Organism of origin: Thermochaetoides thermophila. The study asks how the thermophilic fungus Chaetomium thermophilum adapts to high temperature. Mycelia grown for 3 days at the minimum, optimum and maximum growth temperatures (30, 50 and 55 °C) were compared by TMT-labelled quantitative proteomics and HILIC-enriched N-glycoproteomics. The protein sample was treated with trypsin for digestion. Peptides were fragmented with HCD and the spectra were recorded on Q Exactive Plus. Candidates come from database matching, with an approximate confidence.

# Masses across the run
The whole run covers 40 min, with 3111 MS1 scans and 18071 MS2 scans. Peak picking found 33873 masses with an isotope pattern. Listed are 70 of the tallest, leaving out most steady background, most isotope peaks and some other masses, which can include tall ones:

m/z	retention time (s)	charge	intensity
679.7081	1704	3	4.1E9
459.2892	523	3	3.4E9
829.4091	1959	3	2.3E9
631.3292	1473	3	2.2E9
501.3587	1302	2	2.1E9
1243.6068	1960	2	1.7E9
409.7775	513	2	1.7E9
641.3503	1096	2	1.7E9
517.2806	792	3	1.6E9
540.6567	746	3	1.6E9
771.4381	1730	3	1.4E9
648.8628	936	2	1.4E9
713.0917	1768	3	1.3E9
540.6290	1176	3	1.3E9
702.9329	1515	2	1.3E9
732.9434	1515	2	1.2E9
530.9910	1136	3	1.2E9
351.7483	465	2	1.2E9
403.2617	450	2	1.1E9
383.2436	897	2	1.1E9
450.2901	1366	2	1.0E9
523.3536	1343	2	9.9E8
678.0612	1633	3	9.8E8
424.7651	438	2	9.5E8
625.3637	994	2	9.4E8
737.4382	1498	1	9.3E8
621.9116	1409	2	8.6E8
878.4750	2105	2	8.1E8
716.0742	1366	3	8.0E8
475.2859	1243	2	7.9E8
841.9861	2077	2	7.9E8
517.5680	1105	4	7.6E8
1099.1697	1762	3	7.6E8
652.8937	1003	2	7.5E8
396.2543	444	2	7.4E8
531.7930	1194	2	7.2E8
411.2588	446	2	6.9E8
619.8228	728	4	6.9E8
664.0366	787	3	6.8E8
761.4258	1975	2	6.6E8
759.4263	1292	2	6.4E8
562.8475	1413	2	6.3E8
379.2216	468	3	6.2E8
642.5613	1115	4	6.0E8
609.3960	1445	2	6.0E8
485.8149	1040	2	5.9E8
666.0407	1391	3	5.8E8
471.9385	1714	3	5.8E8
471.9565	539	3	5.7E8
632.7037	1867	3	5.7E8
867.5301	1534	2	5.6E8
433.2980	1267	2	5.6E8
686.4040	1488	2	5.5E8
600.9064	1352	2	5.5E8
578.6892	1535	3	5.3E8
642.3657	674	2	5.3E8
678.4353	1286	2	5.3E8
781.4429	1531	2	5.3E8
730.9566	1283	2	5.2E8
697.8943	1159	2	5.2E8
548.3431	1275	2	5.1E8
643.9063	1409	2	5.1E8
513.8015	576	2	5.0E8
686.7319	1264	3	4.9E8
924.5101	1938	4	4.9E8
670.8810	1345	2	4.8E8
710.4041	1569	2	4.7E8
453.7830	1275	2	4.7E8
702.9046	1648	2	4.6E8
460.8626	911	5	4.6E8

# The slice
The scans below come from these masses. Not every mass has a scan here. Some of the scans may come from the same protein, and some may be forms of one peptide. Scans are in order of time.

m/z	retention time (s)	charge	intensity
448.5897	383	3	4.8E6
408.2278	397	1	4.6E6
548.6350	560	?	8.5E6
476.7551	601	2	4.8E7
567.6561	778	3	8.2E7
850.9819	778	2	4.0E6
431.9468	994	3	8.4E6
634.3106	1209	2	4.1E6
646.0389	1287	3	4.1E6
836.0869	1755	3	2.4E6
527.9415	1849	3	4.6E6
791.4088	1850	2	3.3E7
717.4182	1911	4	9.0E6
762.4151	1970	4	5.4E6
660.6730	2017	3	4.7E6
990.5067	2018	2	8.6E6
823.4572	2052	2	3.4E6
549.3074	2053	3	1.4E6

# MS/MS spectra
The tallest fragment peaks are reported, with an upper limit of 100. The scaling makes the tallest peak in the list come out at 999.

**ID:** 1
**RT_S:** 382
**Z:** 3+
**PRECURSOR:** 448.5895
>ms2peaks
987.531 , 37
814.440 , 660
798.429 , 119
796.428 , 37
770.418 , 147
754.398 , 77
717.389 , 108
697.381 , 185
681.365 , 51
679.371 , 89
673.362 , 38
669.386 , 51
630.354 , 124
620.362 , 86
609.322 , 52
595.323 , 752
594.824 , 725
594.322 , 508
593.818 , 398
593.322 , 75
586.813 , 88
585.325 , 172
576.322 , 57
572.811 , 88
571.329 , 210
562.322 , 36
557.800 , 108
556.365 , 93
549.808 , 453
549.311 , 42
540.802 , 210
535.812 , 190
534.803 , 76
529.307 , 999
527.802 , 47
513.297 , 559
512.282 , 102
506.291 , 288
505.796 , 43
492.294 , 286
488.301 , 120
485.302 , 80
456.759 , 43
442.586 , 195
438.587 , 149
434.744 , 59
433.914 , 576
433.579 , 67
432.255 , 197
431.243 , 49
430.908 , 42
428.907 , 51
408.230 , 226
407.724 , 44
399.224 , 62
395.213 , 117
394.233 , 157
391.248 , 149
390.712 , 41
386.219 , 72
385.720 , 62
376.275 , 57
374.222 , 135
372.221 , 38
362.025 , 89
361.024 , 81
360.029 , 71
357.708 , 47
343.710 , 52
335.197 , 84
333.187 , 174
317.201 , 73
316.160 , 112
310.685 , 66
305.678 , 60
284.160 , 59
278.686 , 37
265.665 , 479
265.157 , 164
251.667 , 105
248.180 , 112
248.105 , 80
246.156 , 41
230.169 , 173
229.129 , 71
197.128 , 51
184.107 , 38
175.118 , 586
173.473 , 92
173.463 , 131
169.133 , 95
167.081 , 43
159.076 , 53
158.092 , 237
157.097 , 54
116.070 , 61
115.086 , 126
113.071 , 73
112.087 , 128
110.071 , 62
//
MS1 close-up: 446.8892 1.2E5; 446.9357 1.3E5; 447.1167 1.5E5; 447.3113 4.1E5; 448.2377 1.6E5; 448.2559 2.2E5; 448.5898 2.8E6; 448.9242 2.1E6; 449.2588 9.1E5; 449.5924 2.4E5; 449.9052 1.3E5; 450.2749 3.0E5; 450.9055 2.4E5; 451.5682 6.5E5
Proposed sequence: (tmt)-SGRPSTPVSAR
Confidence in the match: 99%
From: Uncharacterized protein (CTHT_0063810, G0SEH9, Chaetomium thermophilum)
Assigned peaks:
529.307,y5
814.440,y8
175.118,y1
513.297,b3-17
265.665,b3^2
549.808,b9^2
506.291,b8^2
158.092,y1-17
408.230,b6^2
540.802,b9-18^2
432.255,y4
442.586,precursor-18^3
697.381,b5-17
333.187,y3
230.169,intact tag
585.325,b10^2
265.157,y5^2
374.222,b2
112.087,R-17 immonium
630.354,y6
798.429,b6-17
316.160,y3-17
717.389,y7
512.282,y5-17
169.133,PV-28 internal
317.201,b1
229.129,y2-17
399.224,b6-18^2
305.678,b4-17^2
284.160,PVS internal
576.322,b10-18^2
159.076,SA internal
197.128,PV internal
357.708,b5^2
407.724,y8^2
456.759,b7^2
246.156,y2
796.428,y8-18

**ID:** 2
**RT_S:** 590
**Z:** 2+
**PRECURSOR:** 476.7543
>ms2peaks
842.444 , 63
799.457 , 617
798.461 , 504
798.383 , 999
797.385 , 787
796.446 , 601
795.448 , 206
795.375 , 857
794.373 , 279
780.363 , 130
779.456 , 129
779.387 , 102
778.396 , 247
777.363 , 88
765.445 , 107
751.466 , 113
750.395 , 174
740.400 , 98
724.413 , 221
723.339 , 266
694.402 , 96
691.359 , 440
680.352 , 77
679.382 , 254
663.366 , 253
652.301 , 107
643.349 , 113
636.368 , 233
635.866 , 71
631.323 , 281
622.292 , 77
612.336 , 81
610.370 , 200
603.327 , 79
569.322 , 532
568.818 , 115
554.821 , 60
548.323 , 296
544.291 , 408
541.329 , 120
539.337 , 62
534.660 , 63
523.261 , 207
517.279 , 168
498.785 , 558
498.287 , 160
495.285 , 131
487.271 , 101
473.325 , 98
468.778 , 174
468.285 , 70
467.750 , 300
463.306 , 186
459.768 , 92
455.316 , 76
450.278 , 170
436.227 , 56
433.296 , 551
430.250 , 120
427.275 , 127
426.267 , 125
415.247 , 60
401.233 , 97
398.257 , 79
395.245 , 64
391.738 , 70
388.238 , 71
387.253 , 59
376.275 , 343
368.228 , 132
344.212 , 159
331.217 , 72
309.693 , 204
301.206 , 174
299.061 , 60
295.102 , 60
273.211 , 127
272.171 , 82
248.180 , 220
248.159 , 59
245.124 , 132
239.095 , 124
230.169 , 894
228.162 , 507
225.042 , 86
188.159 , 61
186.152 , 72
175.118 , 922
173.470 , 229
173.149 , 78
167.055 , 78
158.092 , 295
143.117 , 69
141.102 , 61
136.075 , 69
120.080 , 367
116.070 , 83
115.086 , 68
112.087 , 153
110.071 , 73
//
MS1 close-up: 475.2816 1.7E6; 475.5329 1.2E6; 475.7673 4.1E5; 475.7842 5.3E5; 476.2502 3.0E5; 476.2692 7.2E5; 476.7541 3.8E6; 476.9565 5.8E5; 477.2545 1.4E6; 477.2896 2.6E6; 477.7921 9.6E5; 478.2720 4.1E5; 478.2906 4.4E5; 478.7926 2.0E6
Proposed sequence: (tmt)-AEGGFSR
Confidence in the match: 98%
From: Uncharacterized protein (CTHT_0026900, G0S6U4, Chaetomium thermophilum)
Assigned peaks:
175.118,y1
230.169,intact tag
691.359,b5
544.291,b4
120.080,F immonium
467.750,precursor-18^2
158.092,y1-17
663.366,a5
778.396,b6
523.261,y5
750.395,a6
301.206,b1
112.087,R-17 immonium
245.124,y2-17
273.211,a1
430.250,b2
652.301,y6
487.271,b3

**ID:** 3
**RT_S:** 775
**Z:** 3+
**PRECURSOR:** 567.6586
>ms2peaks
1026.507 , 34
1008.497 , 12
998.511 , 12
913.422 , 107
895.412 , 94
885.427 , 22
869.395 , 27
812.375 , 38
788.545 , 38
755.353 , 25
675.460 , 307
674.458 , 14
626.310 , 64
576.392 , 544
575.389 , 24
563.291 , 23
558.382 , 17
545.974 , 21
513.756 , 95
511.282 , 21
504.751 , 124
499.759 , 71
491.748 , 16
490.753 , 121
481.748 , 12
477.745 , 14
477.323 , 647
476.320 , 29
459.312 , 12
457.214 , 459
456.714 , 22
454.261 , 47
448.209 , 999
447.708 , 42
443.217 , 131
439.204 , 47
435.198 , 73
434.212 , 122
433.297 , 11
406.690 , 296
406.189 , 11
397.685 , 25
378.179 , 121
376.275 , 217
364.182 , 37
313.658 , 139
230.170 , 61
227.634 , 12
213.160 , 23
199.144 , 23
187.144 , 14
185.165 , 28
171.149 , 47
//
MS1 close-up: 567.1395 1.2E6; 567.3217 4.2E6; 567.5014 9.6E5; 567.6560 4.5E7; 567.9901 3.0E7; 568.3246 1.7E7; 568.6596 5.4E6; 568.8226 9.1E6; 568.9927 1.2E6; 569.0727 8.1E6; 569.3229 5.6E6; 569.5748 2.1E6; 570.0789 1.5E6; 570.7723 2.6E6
Proposed sequence: (tmt)-SHGDEGTIVVTK(tmt)
Confidence in the match: 99%
From: Mannose-1-phosphate guanyltransferase (CTHT_0042260, G0SAH0, Chaetomium thermophilum)
Assigned peaks:
448.209,b7-18^2
477.323,y2
576.392,y3
457.214,b7^2
675.460,y4
406.690,b6^2
376.275,y1
313.658,b4^2
504.751,b8-18^2
378.179,b5^2
913.422,b7
513.756,b8^2
895.412,b7-18
626.310,b4
230.170,intact tag
171.149,VV-28 internal
454.261,b2
812.375,b6
788.545,y5
1026.507,b8
185.165,IV-28 internal
755.353,b5
397.685,b6-18^2
199.144,VV internal
563.291,b9^2
213.160,IV internal
885.427,a7
511.282,b3
558.382,y3-18
459.312,y2-18
998.511,a8
227.634,b2^2
1008.497,b8-18

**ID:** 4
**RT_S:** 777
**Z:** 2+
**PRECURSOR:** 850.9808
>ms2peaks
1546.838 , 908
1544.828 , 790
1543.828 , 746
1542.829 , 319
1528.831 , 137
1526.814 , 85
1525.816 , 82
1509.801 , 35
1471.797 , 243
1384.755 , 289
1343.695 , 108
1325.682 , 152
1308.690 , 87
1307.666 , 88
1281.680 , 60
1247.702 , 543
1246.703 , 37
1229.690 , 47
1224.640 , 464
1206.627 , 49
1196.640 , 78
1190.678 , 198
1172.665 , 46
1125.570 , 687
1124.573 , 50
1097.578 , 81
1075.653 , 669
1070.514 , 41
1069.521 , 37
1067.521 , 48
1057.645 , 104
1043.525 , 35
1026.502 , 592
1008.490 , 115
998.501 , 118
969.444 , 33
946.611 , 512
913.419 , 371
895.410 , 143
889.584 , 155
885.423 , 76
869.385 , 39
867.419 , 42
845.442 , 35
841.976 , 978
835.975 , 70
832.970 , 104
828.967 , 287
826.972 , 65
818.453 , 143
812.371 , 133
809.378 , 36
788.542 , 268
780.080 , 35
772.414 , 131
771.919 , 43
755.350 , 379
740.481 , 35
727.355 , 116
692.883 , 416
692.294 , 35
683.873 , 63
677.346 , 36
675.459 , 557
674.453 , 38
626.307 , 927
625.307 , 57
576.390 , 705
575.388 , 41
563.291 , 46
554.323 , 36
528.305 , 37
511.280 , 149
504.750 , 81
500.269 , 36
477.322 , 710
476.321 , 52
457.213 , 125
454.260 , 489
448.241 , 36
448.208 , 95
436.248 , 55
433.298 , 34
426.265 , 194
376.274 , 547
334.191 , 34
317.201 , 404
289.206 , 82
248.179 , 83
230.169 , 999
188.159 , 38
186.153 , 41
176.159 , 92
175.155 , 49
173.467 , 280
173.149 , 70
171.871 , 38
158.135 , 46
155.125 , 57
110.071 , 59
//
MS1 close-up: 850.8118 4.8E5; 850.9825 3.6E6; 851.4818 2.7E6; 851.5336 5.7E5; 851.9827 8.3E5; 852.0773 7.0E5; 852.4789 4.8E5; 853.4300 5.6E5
Same neutral mass as scan 3, at another charge and at about the same time. Recurring here: scan 3's b7^2, b8, b9^2, y1, y2, y3, y4 and y5.
Proposed sequence: (tmt)-SHGDEGTIVVTK(tmt)
Confidence in the match: 99%
From: Mannose-1-phosphate guanyltransferase (CTHT_0042260, G0SAH0, Chaetomium thermophilum)
Assigned peaks:
230.169,intact tag
841.976,precursor-18^2
626.307,b4
477.322,y2
576.390,y3
1125.570,b9
1075.653,y8
1026.502,b8
675.459,y4
376.274,y1
1247.702,y10
946.611,y7
454.260,b2
1224.640,b10
692.883,y11^2
317.201,b1
755.350,b5
913.419,b7
1384.755,y11
788.542,y5
1190.678,y9
426.265,a2
889.584,y6
1325.682,b11
511.280,b3
895.410,b7-18
812.371,b6
457.213,b7^2
727.355,a5
1008.490,b8-18
1057.645,y8-18
448.208,b7-18^2
1307.666,b11-18
289.206,a1
1097.578,a9
504.750,b8-18^2
1196.640,a10
885.423,a7
683.873,y11-18^2
110.071,H immonium
436.248,b2-18
1206.627,b10-18
1229.690,y10-18
563.291,b9^2
1172.665,y9-18

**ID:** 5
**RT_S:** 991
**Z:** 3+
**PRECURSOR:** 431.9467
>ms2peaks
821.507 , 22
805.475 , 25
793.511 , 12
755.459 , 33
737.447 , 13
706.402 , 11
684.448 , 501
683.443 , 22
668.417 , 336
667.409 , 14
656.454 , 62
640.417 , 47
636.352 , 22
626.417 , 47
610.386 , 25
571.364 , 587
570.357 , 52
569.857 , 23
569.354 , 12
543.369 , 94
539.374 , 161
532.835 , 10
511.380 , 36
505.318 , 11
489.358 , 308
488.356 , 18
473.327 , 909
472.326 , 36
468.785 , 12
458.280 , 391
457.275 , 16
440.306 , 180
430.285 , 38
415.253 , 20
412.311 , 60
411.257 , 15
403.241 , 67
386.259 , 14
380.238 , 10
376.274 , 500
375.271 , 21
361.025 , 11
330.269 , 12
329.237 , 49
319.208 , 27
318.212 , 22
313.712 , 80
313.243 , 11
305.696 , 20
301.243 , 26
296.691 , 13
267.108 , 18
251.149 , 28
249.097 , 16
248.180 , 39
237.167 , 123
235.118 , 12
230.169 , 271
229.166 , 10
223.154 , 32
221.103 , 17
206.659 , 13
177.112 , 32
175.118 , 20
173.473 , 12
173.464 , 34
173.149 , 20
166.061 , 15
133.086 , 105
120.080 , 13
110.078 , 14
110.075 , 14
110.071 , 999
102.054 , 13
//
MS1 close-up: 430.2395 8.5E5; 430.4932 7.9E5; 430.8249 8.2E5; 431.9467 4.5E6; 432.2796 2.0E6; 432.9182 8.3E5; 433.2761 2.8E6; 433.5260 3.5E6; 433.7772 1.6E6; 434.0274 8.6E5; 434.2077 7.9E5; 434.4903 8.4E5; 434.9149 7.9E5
Proposed sequence: (tmt)-VEILHPK(tmt)
Confidence in the match: 85%
Alternatives: (tmt)-PIVEHLK(tmt) (confidence 5%)
The fragments do not clearly separate these candidates.
From: Mucoidy inhibitor-like protein (CTHT_0030960, G0S473, Chaetomium thermophilum)
Assigned peaks (top candidate):
110.071,H immonium
473.327,y2
571.364,b3
684.448,b4
376.274,y1
458.280,b2
230.169,intact tag
237.167,y2^2
543.369,a3
656.454,a4
329.237,b1
430.285,a2
223.154,LH-28 internal
251.149,LH internal
301.243,a1
610.386,y3
821.507,b5
305.696,y3^2
411.257,b5^2
102.054,E immonium
793.511,a5
235.118,HP internal

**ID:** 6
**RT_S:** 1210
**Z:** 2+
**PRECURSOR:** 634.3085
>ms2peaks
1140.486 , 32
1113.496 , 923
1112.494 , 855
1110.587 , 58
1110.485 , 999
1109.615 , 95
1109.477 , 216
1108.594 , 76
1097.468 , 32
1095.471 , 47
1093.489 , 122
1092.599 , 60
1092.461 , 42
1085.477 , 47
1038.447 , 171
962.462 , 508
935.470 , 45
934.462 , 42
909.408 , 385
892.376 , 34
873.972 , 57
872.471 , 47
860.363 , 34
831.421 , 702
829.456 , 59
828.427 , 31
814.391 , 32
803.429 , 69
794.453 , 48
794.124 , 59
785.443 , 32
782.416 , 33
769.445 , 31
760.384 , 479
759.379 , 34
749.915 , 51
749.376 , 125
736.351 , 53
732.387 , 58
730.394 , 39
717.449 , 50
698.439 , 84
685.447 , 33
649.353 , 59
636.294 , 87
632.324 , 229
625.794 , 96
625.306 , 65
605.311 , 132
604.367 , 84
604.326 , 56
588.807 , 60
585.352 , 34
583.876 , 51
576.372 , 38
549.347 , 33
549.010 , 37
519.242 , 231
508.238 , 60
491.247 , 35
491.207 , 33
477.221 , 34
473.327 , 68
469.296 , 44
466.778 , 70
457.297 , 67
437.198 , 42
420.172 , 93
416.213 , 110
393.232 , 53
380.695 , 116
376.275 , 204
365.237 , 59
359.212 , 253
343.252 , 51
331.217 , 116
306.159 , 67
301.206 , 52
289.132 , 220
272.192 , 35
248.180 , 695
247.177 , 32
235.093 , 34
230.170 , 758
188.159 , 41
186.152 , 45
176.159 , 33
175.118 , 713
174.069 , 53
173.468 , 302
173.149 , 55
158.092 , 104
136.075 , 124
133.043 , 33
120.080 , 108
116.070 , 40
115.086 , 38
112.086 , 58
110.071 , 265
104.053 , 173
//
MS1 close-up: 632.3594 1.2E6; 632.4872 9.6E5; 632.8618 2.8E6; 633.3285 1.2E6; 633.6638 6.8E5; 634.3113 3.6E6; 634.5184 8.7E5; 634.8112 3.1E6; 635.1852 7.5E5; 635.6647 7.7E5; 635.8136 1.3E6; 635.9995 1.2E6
Proposed sequence: (tmt)-EC(cam)LQAMMR
Confidence in the match: 99%
From: Putative ras guanyl-nucleotide exchange factor (CTHT_0002130, G0RZ91, Chaetomium thermophilum)
Assigned peaks:
230.170,intact tag
175.118,y1
831.421,b5
962.462,b6
760.384,b4
909.408,y7
359.212,b1
519.242,b2
632.324,b3
289.132,y2-17
104.053,M immonium
749.376,y6
331.217,a1
158.092,y1-17
625.794,precursor-17^2
420.172,y3-17
636.294,y5
803.429,a5
306.159,y2
625.306,precursor-18^2
508.238,y4
112.086,R-17 immonium
732.387,a4
604.326,a3
935.470,a6 isotope
934.462,a6
437.198,y3
491.247,a2
892.376,y7-17
133.043,C(cam) immonium
491.207,y4-17
814.391,b5-17

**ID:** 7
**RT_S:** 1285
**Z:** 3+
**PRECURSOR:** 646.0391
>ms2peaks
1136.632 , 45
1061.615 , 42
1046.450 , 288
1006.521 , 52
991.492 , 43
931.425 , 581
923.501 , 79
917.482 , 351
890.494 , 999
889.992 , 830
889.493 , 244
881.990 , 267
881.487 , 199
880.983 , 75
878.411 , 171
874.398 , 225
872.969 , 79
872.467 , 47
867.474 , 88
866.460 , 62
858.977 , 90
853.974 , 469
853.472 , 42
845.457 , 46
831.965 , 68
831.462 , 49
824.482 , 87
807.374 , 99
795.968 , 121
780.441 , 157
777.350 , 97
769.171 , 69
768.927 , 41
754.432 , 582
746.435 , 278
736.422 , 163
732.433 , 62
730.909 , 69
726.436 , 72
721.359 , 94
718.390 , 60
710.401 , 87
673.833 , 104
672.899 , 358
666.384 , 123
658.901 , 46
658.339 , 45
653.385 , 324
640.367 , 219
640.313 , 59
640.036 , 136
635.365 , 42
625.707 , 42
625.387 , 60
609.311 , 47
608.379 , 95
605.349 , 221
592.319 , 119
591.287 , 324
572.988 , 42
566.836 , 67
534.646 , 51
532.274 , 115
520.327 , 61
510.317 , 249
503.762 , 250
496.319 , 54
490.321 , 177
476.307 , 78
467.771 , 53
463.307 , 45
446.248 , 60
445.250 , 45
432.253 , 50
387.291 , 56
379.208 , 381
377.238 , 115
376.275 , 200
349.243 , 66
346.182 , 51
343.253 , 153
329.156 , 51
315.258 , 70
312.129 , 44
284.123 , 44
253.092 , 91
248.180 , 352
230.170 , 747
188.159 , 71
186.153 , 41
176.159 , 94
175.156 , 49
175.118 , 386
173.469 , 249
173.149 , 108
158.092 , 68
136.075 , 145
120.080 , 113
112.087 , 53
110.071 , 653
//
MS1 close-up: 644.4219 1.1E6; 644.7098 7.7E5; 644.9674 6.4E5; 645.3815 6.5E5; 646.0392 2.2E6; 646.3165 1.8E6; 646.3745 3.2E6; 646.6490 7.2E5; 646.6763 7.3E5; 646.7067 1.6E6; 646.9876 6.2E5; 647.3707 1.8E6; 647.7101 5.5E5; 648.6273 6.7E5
Proposed sequence: (tmt)-FVE(cam)K(tmt)PVEFVGNR
Confidence in the match: 75%
Alternatives: none of these (confidence 25%)
From: Mannose-1-phosphate guanyltransferase (CTHT_0042260, G0SAH0, Chaetomium thermophilum), if the peptide is right
Assigned peaks:
230.170,intact tag
175.118,y1
672.899,b7^2
917.482,y8
746.435,b8^2
510.317,b4^2
640.367,precursor-17^3
780.441,y11^2
640.036,precursor-18^3
795.968,b9^2
592.319,y5
377.238,b1
120.080,F immonium
608.379,b6^2
721.359,y6
824.482,b10^2
476.307,b2
730.909,y10^2
158.092,y1-17
349.243,a1
112.087,R-17 immonium
329.156,y3-17
346.182,y3
445.250,y4

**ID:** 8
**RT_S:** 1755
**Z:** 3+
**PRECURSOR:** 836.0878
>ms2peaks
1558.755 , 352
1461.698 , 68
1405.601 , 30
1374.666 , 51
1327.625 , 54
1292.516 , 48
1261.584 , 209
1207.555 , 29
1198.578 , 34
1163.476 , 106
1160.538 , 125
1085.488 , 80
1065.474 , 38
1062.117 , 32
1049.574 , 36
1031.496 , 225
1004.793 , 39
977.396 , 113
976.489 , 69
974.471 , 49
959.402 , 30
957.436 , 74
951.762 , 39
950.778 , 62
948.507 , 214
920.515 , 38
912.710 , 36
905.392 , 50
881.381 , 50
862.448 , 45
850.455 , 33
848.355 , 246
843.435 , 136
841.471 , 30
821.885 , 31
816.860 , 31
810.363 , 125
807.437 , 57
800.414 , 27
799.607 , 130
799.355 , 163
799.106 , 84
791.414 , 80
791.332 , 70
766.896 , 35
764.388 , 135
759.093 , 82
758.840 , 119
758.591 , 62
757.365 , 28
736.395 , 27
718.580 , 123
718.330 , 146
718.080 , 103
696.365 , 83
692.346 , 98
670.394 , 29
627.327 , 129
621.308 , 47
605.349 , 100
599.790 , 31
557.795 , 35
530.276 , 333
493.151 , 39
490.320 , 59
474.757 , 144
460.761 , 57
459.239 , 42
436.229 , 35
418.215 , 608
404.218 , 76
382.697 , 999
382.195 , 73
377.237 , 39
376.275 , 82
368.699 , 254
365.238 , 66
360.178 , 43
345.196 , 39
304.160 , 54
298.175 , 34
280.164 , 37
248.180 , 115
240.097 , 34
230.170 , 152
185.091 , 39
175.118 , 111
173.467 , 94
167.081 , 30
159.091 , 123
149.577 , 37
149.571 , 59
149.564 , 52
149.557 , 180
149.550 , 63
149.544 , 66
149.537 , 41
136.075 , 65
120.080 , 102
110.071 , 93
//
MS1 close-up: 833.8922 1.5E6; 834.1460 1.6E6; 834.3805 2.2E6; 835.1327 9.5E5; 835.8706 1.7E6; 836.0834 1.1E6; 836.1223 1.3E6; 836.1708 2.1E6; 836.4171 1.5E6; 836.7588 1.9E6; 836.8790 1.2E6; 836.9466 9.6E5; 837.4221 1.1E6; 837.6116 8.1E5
Proposed sequence: (tmt)-DNAPHALPSLTEGMFGYSLTR
Confidence in the match: 99%
From: Glutamine synthetase (CTHT_0010780, G0S0P7, Chaetomium thermophilum)
Assigned peaks:
382.697,b5^2
418.215,b6^2
1558.755,y14
530.276,b3
1031.496,y9
948.507,b7
1261.584,y11
230.170,intact tag
474.757,b7^2
843.435,y7
764.388,b5
627.327,b4
1160.538,y10
175.118,y1
120.080,F immonium
110.071,H immonium
696.365,y6
1461.698,y13
136.075,Y immonium
1374.666,y12
974.471,y8
459.239,b2
185.091,PS internal
345.196,b1
920.515,a7
280.164,LPS-18 internal
766.896,b13^2
557.795,b9-18^2
298.175,LPS internal
167.081,PS-18 internal
736.395,a5

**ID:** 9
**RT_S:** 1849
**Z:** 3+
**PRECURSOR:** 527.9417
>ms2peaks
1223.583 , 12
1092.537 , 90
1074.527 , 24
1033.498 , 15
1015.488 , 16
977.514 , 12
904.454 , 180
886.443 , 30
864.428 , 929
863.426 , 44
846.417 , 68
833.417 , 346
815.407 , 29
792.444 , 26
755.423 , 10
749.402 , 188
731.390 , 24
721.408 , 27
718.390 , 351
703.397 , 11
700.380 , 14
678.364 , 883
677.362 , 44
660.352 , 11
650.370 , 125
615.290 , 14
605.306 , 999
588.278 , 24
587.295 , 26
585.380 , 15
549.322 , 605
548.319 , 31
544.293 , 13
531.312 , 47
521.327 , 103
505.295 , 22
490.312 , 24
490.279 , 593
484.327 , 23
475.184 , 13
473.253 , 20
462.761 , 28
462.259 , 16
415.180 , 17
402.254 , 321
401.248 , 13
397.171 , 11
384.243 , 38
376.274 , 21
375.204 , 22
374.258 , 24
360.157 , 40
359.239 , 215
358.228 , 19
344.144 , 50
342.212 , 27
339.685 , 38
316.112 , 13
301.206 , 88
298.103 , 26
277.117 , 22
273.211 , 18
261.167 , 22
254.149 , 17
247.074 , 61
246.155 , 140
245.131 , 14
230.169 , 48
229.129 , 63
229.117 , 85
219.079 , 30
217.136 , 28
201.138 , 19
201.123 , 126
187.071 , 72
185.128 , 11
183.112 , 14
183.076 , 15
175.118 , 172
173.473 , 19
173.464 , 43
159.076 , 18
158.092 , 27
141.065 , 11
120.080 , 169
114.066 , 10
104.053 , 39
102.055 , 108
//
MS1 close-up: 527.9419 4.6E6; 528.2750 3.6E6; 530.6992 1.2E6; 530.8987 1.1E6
Proposed sequence: (tmt)-ATFEADLDMIAR
Confidence in the match: 99%
From: Probable quinone oxidoreductase (CTHT_0037650, G0S805, Chaetomium thermophilum)
Assigned peaks:
605.306,y5
864.428,b6
678.364,b4
549.322,b3
490.279,y4
718.390,y6
833.417,y7
402.254,b2
359.239,y3
749.402,b5
904.454,y8
175.118,y1
120.080,F immonium
246.155,y2
201.123,DL-28 internal
650.370,a4
102.055,E immonium
521.327,a3
1092.537,b8
301.206,b1
229.117,DL internal
187.071,AD internal
846.417,b6-18
229.129,y2-17
247.074,DM internal
344.144,DLD internal
230.169,intact tag
531.312,b3-18
360.157,LDM internal
104.053,M immonium
384.243,b2-18
219.079,DM-28 internal
886.443,y8-18
815.407,y7-18
217.136,MI-28 internal
158.092,y1-17
342.212,y3-17
721.408,a5
587.295,y5-18
298.103,EAD-18 internal
1074.527,b8-18
731.390,b5-18
588.278,y5-17
374.258,a2
277.117,FE internal
473.253,y4-17
159.076,AD-28 internal
273.211,a1
415.180,ADLD internal
1015.488,y9-18
1033.498,y9
700.380,y6-18
245.131,MI internal
475.184,DLDM internal
316.112,EAD internal
1223.583,b9
977.514,b7
660.352,b4-18
185.128,IA internal

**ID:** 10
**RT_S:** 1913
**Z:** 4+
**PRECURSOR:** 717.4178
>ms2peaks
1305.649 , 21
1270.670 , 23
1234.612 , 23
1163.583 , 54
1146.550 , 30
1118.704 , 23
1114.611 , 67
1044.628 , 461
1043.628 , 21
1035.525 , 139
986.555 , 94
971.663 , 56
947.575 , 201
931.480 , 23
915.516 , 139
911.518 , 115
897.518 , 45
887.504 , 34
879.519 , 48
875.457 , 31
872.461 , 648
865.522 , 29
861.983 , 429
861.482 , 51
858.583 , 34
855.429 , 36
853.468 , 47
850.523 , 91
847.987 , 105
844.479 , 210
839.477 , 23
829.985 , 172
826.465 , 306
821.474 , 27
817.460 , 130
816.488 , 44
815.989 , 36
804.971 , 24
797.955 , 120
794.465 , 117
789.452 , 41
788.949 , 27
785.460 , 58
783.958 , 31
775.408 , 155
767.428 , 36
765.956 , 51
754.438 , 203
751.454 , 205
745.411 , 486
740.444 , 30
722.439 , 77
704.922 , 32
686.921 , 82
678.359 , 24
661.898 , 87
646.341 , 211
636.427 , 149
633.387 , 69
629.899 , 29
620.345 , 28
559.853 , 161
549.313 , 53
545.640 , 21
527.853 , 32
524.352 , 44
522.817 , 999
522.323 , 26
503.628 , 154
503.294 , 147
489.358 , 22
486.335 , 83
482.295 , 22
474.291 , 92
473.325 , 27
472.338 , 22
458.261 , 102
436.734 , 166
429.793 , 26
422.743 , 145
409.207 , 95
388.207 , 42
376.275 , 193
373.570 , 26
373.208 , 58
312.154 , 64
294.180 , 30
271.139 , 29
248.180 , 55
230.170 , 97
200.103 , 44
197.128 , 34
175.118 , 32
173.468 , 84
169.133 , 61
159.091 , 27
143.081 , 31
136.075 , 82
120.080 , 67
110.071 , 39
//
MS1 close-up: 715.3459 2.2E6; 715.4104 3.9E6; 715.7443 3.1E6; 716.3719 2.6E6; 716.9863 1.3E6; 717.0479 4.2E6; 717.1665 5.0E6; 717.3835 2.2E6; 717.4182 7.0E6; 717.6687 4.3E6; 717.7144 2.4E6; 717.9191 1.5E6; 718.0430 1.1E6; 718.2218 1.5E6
Proposed sequence: (tmt)-K(tmt)GTLIM(ox)FGNASGAVPPVDLFK(tmt) selected as M+1
Confidence in the match: 98%
From: Probable quinone oxidoreductase (CTHT_0037650, G0S805, Chaetomium thermophilum)
Assigned peaks:
522.817,y7^2
1044.628,y7
861.983,b13^2
826.465,b12^2
751.454,y4
754.438,b10^2
947.575,y6
376.275,y1
559.853,b6^2
636.427,y3
817.460,b12-18^2
797.955,b11^2
911.518,b14^2
230.170,intact tag
409.207,PPVD internal
474.291,y6^2
850.523,y5
661.898,b8^2
486.335,b5^2
633.387,b7^2
120.080,F immonium
312.154,PVD internal
169.133,VP-28 internal
971.663,b5
853.468,b13-17^2
789.452,b11-18^2 isotope
197.128,VP internal
858.583,b4
294.180,VPP internal
788.949,b11-18^2
429.793,b4^2
1118.704,b6

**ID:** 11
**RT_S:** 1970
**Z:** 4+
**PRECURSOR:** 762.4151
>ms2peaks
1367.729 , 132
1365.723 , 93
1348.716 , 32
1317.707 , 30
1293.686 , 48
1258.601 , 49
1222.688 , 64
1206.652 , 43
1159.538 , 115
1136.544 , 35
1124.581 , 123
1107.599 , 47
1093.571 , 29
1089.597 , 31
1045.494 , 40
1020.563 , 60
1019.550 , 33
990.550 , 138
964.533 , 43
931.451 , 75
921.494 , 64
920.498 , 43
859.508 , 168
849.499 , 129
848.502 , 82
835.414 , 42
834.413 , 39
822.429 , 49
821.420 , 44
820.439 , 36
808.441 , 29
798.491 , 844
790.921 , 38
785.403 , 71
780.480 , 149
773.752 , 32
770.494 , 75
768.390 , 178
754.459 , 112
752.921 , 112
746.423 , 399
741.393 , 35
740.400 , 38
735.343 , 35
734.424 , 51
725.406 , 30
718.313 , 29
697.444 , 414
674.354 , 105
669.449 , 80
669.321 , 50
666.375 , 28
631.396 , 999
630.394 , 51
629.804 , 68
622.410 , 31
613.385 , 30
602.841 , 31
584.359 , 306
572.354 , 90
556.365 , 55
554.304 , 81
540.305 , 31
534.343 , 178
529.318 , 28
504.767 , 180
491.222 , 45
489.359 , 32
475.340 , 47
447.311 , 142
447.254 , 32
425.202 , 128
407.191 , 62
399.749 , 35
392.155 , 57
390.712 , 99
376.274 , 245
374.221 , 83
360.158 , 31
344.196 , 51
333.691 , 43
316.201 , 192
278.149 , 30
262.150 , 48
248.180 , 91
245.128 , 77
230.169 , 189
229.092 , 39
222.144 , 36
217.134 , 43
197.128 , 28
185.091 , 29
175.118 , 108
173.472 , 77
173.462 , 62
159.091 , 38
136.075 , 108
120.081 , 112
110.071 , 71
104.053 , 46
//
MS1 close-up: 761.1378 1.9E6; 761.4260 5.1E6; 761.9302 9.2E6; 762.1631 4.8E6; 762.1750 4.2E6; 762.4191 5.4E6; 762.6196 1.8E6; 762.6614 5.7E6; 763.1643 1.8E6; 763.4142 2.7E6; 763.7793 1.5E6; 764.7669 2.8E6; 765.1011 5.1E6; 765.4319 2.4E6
Proposed sequence: (tmt)-GSPLLTPPTEPFVYGGNVMIDPSAK(tmt) selected as M+1
Confidence in the match: 99%
From: Mannose-1-phosphate guanyltransferase (CTHT_0042260, G0SAH0, Chaetomium thermophilum)
Assigned peaks:
631.396,y4
798.491,b6
697.444,b5
746.423,y5
584.359,b4
376.274,y1
316.201,y4^2
230.169,intact tag
534.343,y3
859.508,y6
780.480,b6-18
447.311,y2
990.550,y7
425.202,PPTE internal
1124.581,y19^2
120.081,F immonium
136.075,Y immonium
374.221,b2
669.449,a5
245.128,PF internal
770.494,a6
1222.688,b10
392.155,YGGN internal
556.365,a4
344.196,PFV internal
669.321,PPTEPF internal
104.053,M immonium
217.134,PF-28 internal
229.092,GGN internal
360.158,MID internal
613.385,y4-18
1317.707,y11
185.091,SP internal

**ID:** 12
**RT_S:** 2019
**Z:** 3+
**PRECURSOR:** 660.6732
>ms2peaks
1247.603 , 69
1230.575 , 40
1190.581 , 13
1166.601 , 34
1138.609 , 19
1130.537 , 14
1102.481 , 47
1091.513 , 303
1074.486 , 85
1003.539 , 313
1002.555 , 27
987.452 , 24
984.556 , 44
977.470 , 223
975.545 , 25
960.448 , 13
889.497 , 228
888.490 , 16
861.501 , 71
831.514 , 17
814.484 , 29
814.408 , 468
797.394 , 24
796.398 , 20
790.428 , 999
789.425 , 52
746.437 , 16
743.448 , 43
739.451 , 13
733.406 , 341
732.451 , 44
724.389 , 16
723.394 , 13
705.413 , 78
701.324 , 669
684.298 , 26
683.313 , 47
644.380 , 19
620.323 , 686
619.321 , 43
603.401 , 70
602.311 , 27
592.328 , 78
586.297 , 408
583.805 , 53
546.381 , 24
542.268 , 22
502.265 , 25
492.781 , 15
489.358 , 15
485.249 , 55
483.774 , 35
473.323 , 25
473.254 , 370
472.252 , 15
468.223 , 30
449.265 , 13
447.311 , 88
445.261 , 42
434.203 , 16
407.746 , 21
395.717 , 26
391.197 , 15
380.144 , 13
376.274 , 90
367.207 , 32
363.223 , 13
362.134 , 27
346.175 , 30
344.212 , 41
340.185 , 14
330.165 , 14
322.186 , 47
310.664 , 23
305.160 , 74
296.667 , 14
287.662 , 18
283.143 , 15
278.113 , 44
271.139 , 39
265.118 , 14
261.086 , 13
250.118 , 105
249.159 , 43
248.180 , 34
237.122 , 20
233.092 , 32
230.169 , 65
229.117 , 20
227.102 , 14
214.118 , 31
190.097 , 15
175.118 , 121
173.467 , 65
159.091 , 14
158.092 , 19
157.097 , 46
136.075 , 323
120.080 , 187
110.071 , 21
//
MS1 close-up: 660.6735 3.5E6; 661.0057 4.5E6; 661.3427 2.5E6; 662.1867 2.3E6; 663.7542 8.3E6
Proposed sequence: (tmt)-NEFIGVNYIDTYFR
Confidence in the match: 99%
From: Probable quinone oxidoreductase (CTHT_0037650, G0S805, Chaetomium thermophilum)
Assigned peaks:
790.428,b5
620.323,b3
701.324,y5
814.408,y6
586.297,y4
473.254,b2
733.406,b4
136.075,Y immonium
1003.539,b7
1091.513,y8
889.497,b6
977.470,y7
120.080,F immonium
175.118,y1
250.118,NY-28 internal
1074.486,y8-17
592.328,a3
705.413,a4
305.160,y2-17
861.501,a6
1247.603,y10
230.169,intact tag
485.249,y3
322.186,y2
683.313,y5-18
157.097,GV internal
278.113,NY internal
445.261,a2
344.212,b1
1230.575,y10-17
271.139,GVN internal
1166.601,b8
214.118,VN internal
468.223,y3-17
362.134,DTY-18 internal
602.311,b3-18
684.298,y5-17
975.545,a7
796.398,y6-18
229.117,ID internal
237.122,TY-28 internal
1138.609,a8
158.092,y1-17
434.203,GVNY internal
391.197,NYI internal
330.165,IDT internal
265.118,TY internal
960.448,y7-17
1190.581,y9
380.144,DTY internal
Apparently also in the isolation window: (tmt)-LDVSVATSFVEGVAK(tmt) [z=3] - y1 376.274, y2 447.311, y3 546.381, y4 603.401, b4 644.380, b5 743.448, b6 814.484, y6 831.514

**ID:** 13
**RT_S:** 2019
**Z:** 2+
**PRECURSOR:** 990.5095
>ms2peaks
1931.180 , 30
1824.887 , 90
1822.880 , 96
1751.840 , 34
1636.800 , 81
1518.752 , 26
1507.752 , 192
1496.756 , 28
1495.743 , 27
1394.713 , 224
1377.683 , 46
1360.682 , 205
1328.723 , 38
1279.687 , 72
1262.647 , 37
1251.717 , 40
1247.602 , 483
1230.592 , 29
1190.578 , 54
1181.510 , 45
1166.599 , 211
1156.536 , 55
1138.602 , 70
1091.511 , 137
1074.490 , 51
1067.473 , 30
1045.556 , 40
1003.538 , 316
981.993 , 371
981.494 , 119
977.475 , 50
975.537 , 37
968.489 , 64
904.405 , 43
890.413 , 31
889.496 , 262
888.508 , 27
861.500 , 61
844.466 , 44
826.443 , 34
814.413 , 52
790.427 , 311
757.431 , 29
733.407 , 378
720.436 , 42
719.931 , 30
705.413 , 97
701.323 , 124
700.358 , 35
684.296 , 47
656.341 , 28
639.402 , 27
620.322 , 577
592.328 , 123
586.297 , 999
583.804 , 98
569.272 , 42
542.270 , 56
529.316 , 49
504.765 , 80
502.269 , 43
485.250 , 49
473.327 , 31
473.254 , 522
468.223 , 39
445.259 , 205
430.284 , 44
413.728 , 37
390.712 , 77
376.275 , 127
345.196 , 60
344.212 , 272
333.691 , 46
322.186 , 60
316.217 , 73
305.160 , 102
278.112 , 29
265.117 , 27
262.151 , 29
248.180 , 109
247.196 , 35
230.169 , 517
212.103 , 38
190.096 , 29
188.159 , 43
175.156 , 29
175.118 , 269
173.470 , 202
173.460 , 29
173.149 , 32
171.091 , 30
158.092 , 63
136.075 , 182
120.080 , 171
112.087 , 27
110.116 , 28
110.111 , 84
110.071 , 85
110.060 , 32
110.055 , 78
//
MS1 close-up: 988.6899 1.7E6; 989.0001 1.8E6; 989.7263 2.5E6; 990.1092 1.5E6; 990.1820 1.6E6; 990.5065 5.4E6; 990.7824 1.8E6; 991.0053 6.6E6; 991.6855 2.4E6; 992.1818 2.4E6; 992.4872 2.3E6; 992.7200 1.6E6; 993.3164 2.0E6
The same neutral mass as scan 12, at another charge and at about the same time. Recurring here: scan 12's y3, y4, y5, y6, y7, y8, y9 and y10.
Proposed sequence: (tmt)-NEFIGVNYIDTYFR
Confidence in the match: 99%
From: Probable quinone oxidoreductase (CTHT_0037650, G0S805, Chaetomium thermophilum)
Assigned peaks:
586.297,y4
620.322,b3
473.254,b2
230.169,intact tag
1247.602,y10
733.407,b4
981.993,precursor-17^2
1003.538,b7
790.427,b5
344.212,b1
175.118,y1
889.496,b6
1394.713,b10
1166.599,b8
445.259,a2
1360.682,y11
1507.752,y12
136.075,Y immonium
120.080,F immonium
1091.511,y8
701.323,y5
592.328,a3
981.494,precursor-18^2
305.160,y2-17
705.413,a4
1636.800,y13
316.217,a1
1279.687,b9
1138.602,a8
158.092,y1-17
861.500,a6
322.186,y2
1190.578,y9
814.413,y6
1074.490,y8-17
977.475,y7
485.250,y3
684.296,y5-17
1377.683,b10-17
569.272,y4-17
468.223,y3-17
975.537,a7
1262.647,b9-17
278.112,NY internal
112.087,R-17 immonium
265.117,TY internal

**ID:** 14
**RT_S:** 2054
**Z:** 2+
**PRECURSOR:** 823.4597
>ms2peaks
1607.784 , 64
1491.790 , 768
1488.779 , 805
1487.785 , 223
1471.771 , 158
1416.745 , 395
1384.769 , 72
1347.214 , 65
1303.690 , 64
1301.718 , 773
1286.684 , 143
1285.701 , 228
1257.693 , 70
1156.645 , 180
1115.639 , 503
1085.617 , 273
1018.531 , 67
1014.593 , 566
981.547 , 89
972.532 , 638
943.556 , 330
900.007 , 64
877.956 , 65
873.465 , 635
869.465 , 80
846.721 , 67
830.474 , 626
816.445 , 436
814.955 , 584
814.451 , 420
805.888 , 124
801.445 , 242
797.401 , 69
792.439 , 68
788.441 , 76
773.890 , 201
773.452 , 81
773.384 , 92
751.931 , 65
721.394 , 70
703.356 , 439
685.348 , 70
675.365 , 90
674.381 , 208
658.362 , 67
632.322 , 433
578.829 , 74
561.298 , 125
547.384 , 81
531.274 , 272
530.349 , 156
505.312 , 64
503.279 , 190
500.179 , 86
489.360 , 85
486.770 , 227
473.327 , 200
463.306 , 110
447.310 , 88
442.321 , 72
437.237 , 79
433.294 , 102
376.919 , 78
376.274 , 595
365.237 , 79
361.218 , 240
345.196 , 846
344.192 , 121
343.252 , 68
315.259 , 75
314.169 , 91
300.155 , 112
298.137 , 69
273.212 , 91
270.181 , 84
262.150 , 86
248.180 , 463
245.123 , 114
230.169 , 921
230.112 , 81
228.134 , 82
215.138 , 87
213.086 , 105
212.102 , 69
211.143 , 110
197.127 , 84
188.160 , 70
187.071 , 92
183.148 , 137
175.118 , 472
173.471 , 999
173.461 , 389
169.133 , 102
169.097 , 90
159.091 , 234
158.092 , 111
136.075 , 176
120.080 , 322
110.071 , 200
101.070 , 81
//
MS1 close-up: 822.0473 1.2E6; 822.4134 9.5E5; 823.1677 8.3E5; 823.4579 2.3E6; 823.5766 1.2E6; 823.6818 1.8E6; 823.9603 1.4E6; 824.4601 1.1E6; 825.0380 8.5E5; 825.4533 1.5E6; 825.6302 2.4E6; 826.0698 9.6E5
Proposed sequence: (tmt)-DWTALGVLAEVSR
Confidence in the match: 99%
From: Zn(2)-C6 fungal-type domain-containing protein (CTHT_0033660, G0S5U6, Chaetomium thermophilum)
Assigned peaks:
230.169,intact tag
345.196,b1
1301.718,y12
972.532,b7
873.465,b6
830.474,y8
814.955,precursor-18^2 isotope
1014.593,y10
1115.639,y11
175.118,y1
703.356,b4
816.445,b5
632.322,b3
814.451,precursor-18^2
943.556,y9
1085.617,b8
531.274,b2
361.218,y3
159.091,W immonium
1285.701,b10
674.381,y6
503.279,a2
1156.645,b9
561.298,y5
344.192,y3-17
245.123,y2-17
300.155,AEV internal
158.092,y1-17
314.169,LAE internal
675.365,a4
262.150,y2
270.181,LGV internal
773.452,y7
1384.769,b11
1257.693,a10
685.348,b4-18

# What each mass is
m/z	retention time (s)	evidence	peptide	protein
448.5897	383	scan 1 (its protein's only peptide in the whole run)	(tmt)-SGRPSTPVSAR	Uncharacterized protein (G0SEH9) (rests on one peptide)
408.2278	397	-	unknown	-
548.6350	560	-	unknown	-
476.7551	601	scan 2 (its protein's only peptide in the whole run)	(tmt)-AEGGFSR	Uncharacterized protein (G0S6U4) (rests on one peptide)
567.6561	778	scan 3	(tmt)-SHGDEGTIVVTK(tmt)	Mannose-1-phosphate guanyltransferase (G0SAH0)
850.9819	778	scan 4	(tmt)-SHGDEGTIVVTK(tmt)	Mannose-1-phosphate guanyltransferase (G0SAH0)
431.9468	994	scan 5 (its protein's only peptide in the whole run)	(tmt)-VEILHPK(tmt)	Mucoidy inhibitor-like protein (G0S473) (rests on one peptide)
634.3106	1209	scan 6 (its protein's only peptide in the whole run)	(tmt)-EC(cam)LQAMMR	Putative ras guanyl-nucleotide exchange factor (G0RZ91) (rests on one peptide)
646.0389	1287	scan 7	(tmt)-FVE(cam)K(tmt)PVEFVGNR (uncertain)	Mannose-1-phosphate guanyltransferase (G0SAH0), if the peptide is right
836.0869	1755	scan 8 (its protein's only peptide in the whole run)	(tmt)-DNAPHALPSLTEGMFGYSLTR	Glutamine synthetase (G0S0P7) (rests on one peptide)
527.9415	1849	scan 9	(tmt)-ATFEADLDMIAR	Probable quinone oxidoreductase (G0S805)
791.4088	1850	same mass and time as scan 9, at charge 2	(tmt)-ATFEADLDMIAR	Probable quinone oxidoreductase (G0S805)
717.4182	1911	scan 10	(tmt)-K(tmt)GTLIM(ox)FGNASGAVPPVDLFK(tmt) selected as M+1	Probable quinone oxidoreductase (G0S805)
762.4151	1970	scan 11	(tmt)-GSPLLTPPTEPFVYGGNVMIDPSAK(tmt) selected as M+1	Mannose-1-phosphate guanyltransferase (G0SAH0)
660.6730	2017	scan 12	(tmt)-NEFIGVNYIDTYFR	Probable quinone oxidoreductase (G0S805)
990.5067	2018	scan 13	(tmt)-NEFIGVNYIDTYFR	Probable quinone oxidoreductase (G0S805)
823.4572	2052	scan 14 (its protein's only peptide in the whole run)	(tmt)-DWTALGVLAEVSR	Zn(2)-C6 fungal-type domain-containing protein (G0S5U6) (rests on one peptide)
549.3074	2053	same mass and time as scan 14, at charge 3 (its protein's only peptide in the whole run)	(tmt)-DWTALGVLAEVSR	Zn(2)-C6 fungal-type domain-containing protein (G0S5U6) (rests on one peptide)

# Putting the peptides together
- Scans 3, 4 and 11: 2 peptides of Mannose-1-phosphate guanyltransferase (CTHT_0042260, G0SAH0, Chaetomium thermophilum). These scans cover residues 126-137 and 241-265 of its 364 residues. Scan 7 may belong here too.
- Scans 9, 10, 12 and 13: 3 peptides of Probable quinone oxidoreductase (CTHT_0037650, G0S805, Chaetomium thermophilum). These scans cover residues 42-55 and 236-268 of its 340 residues.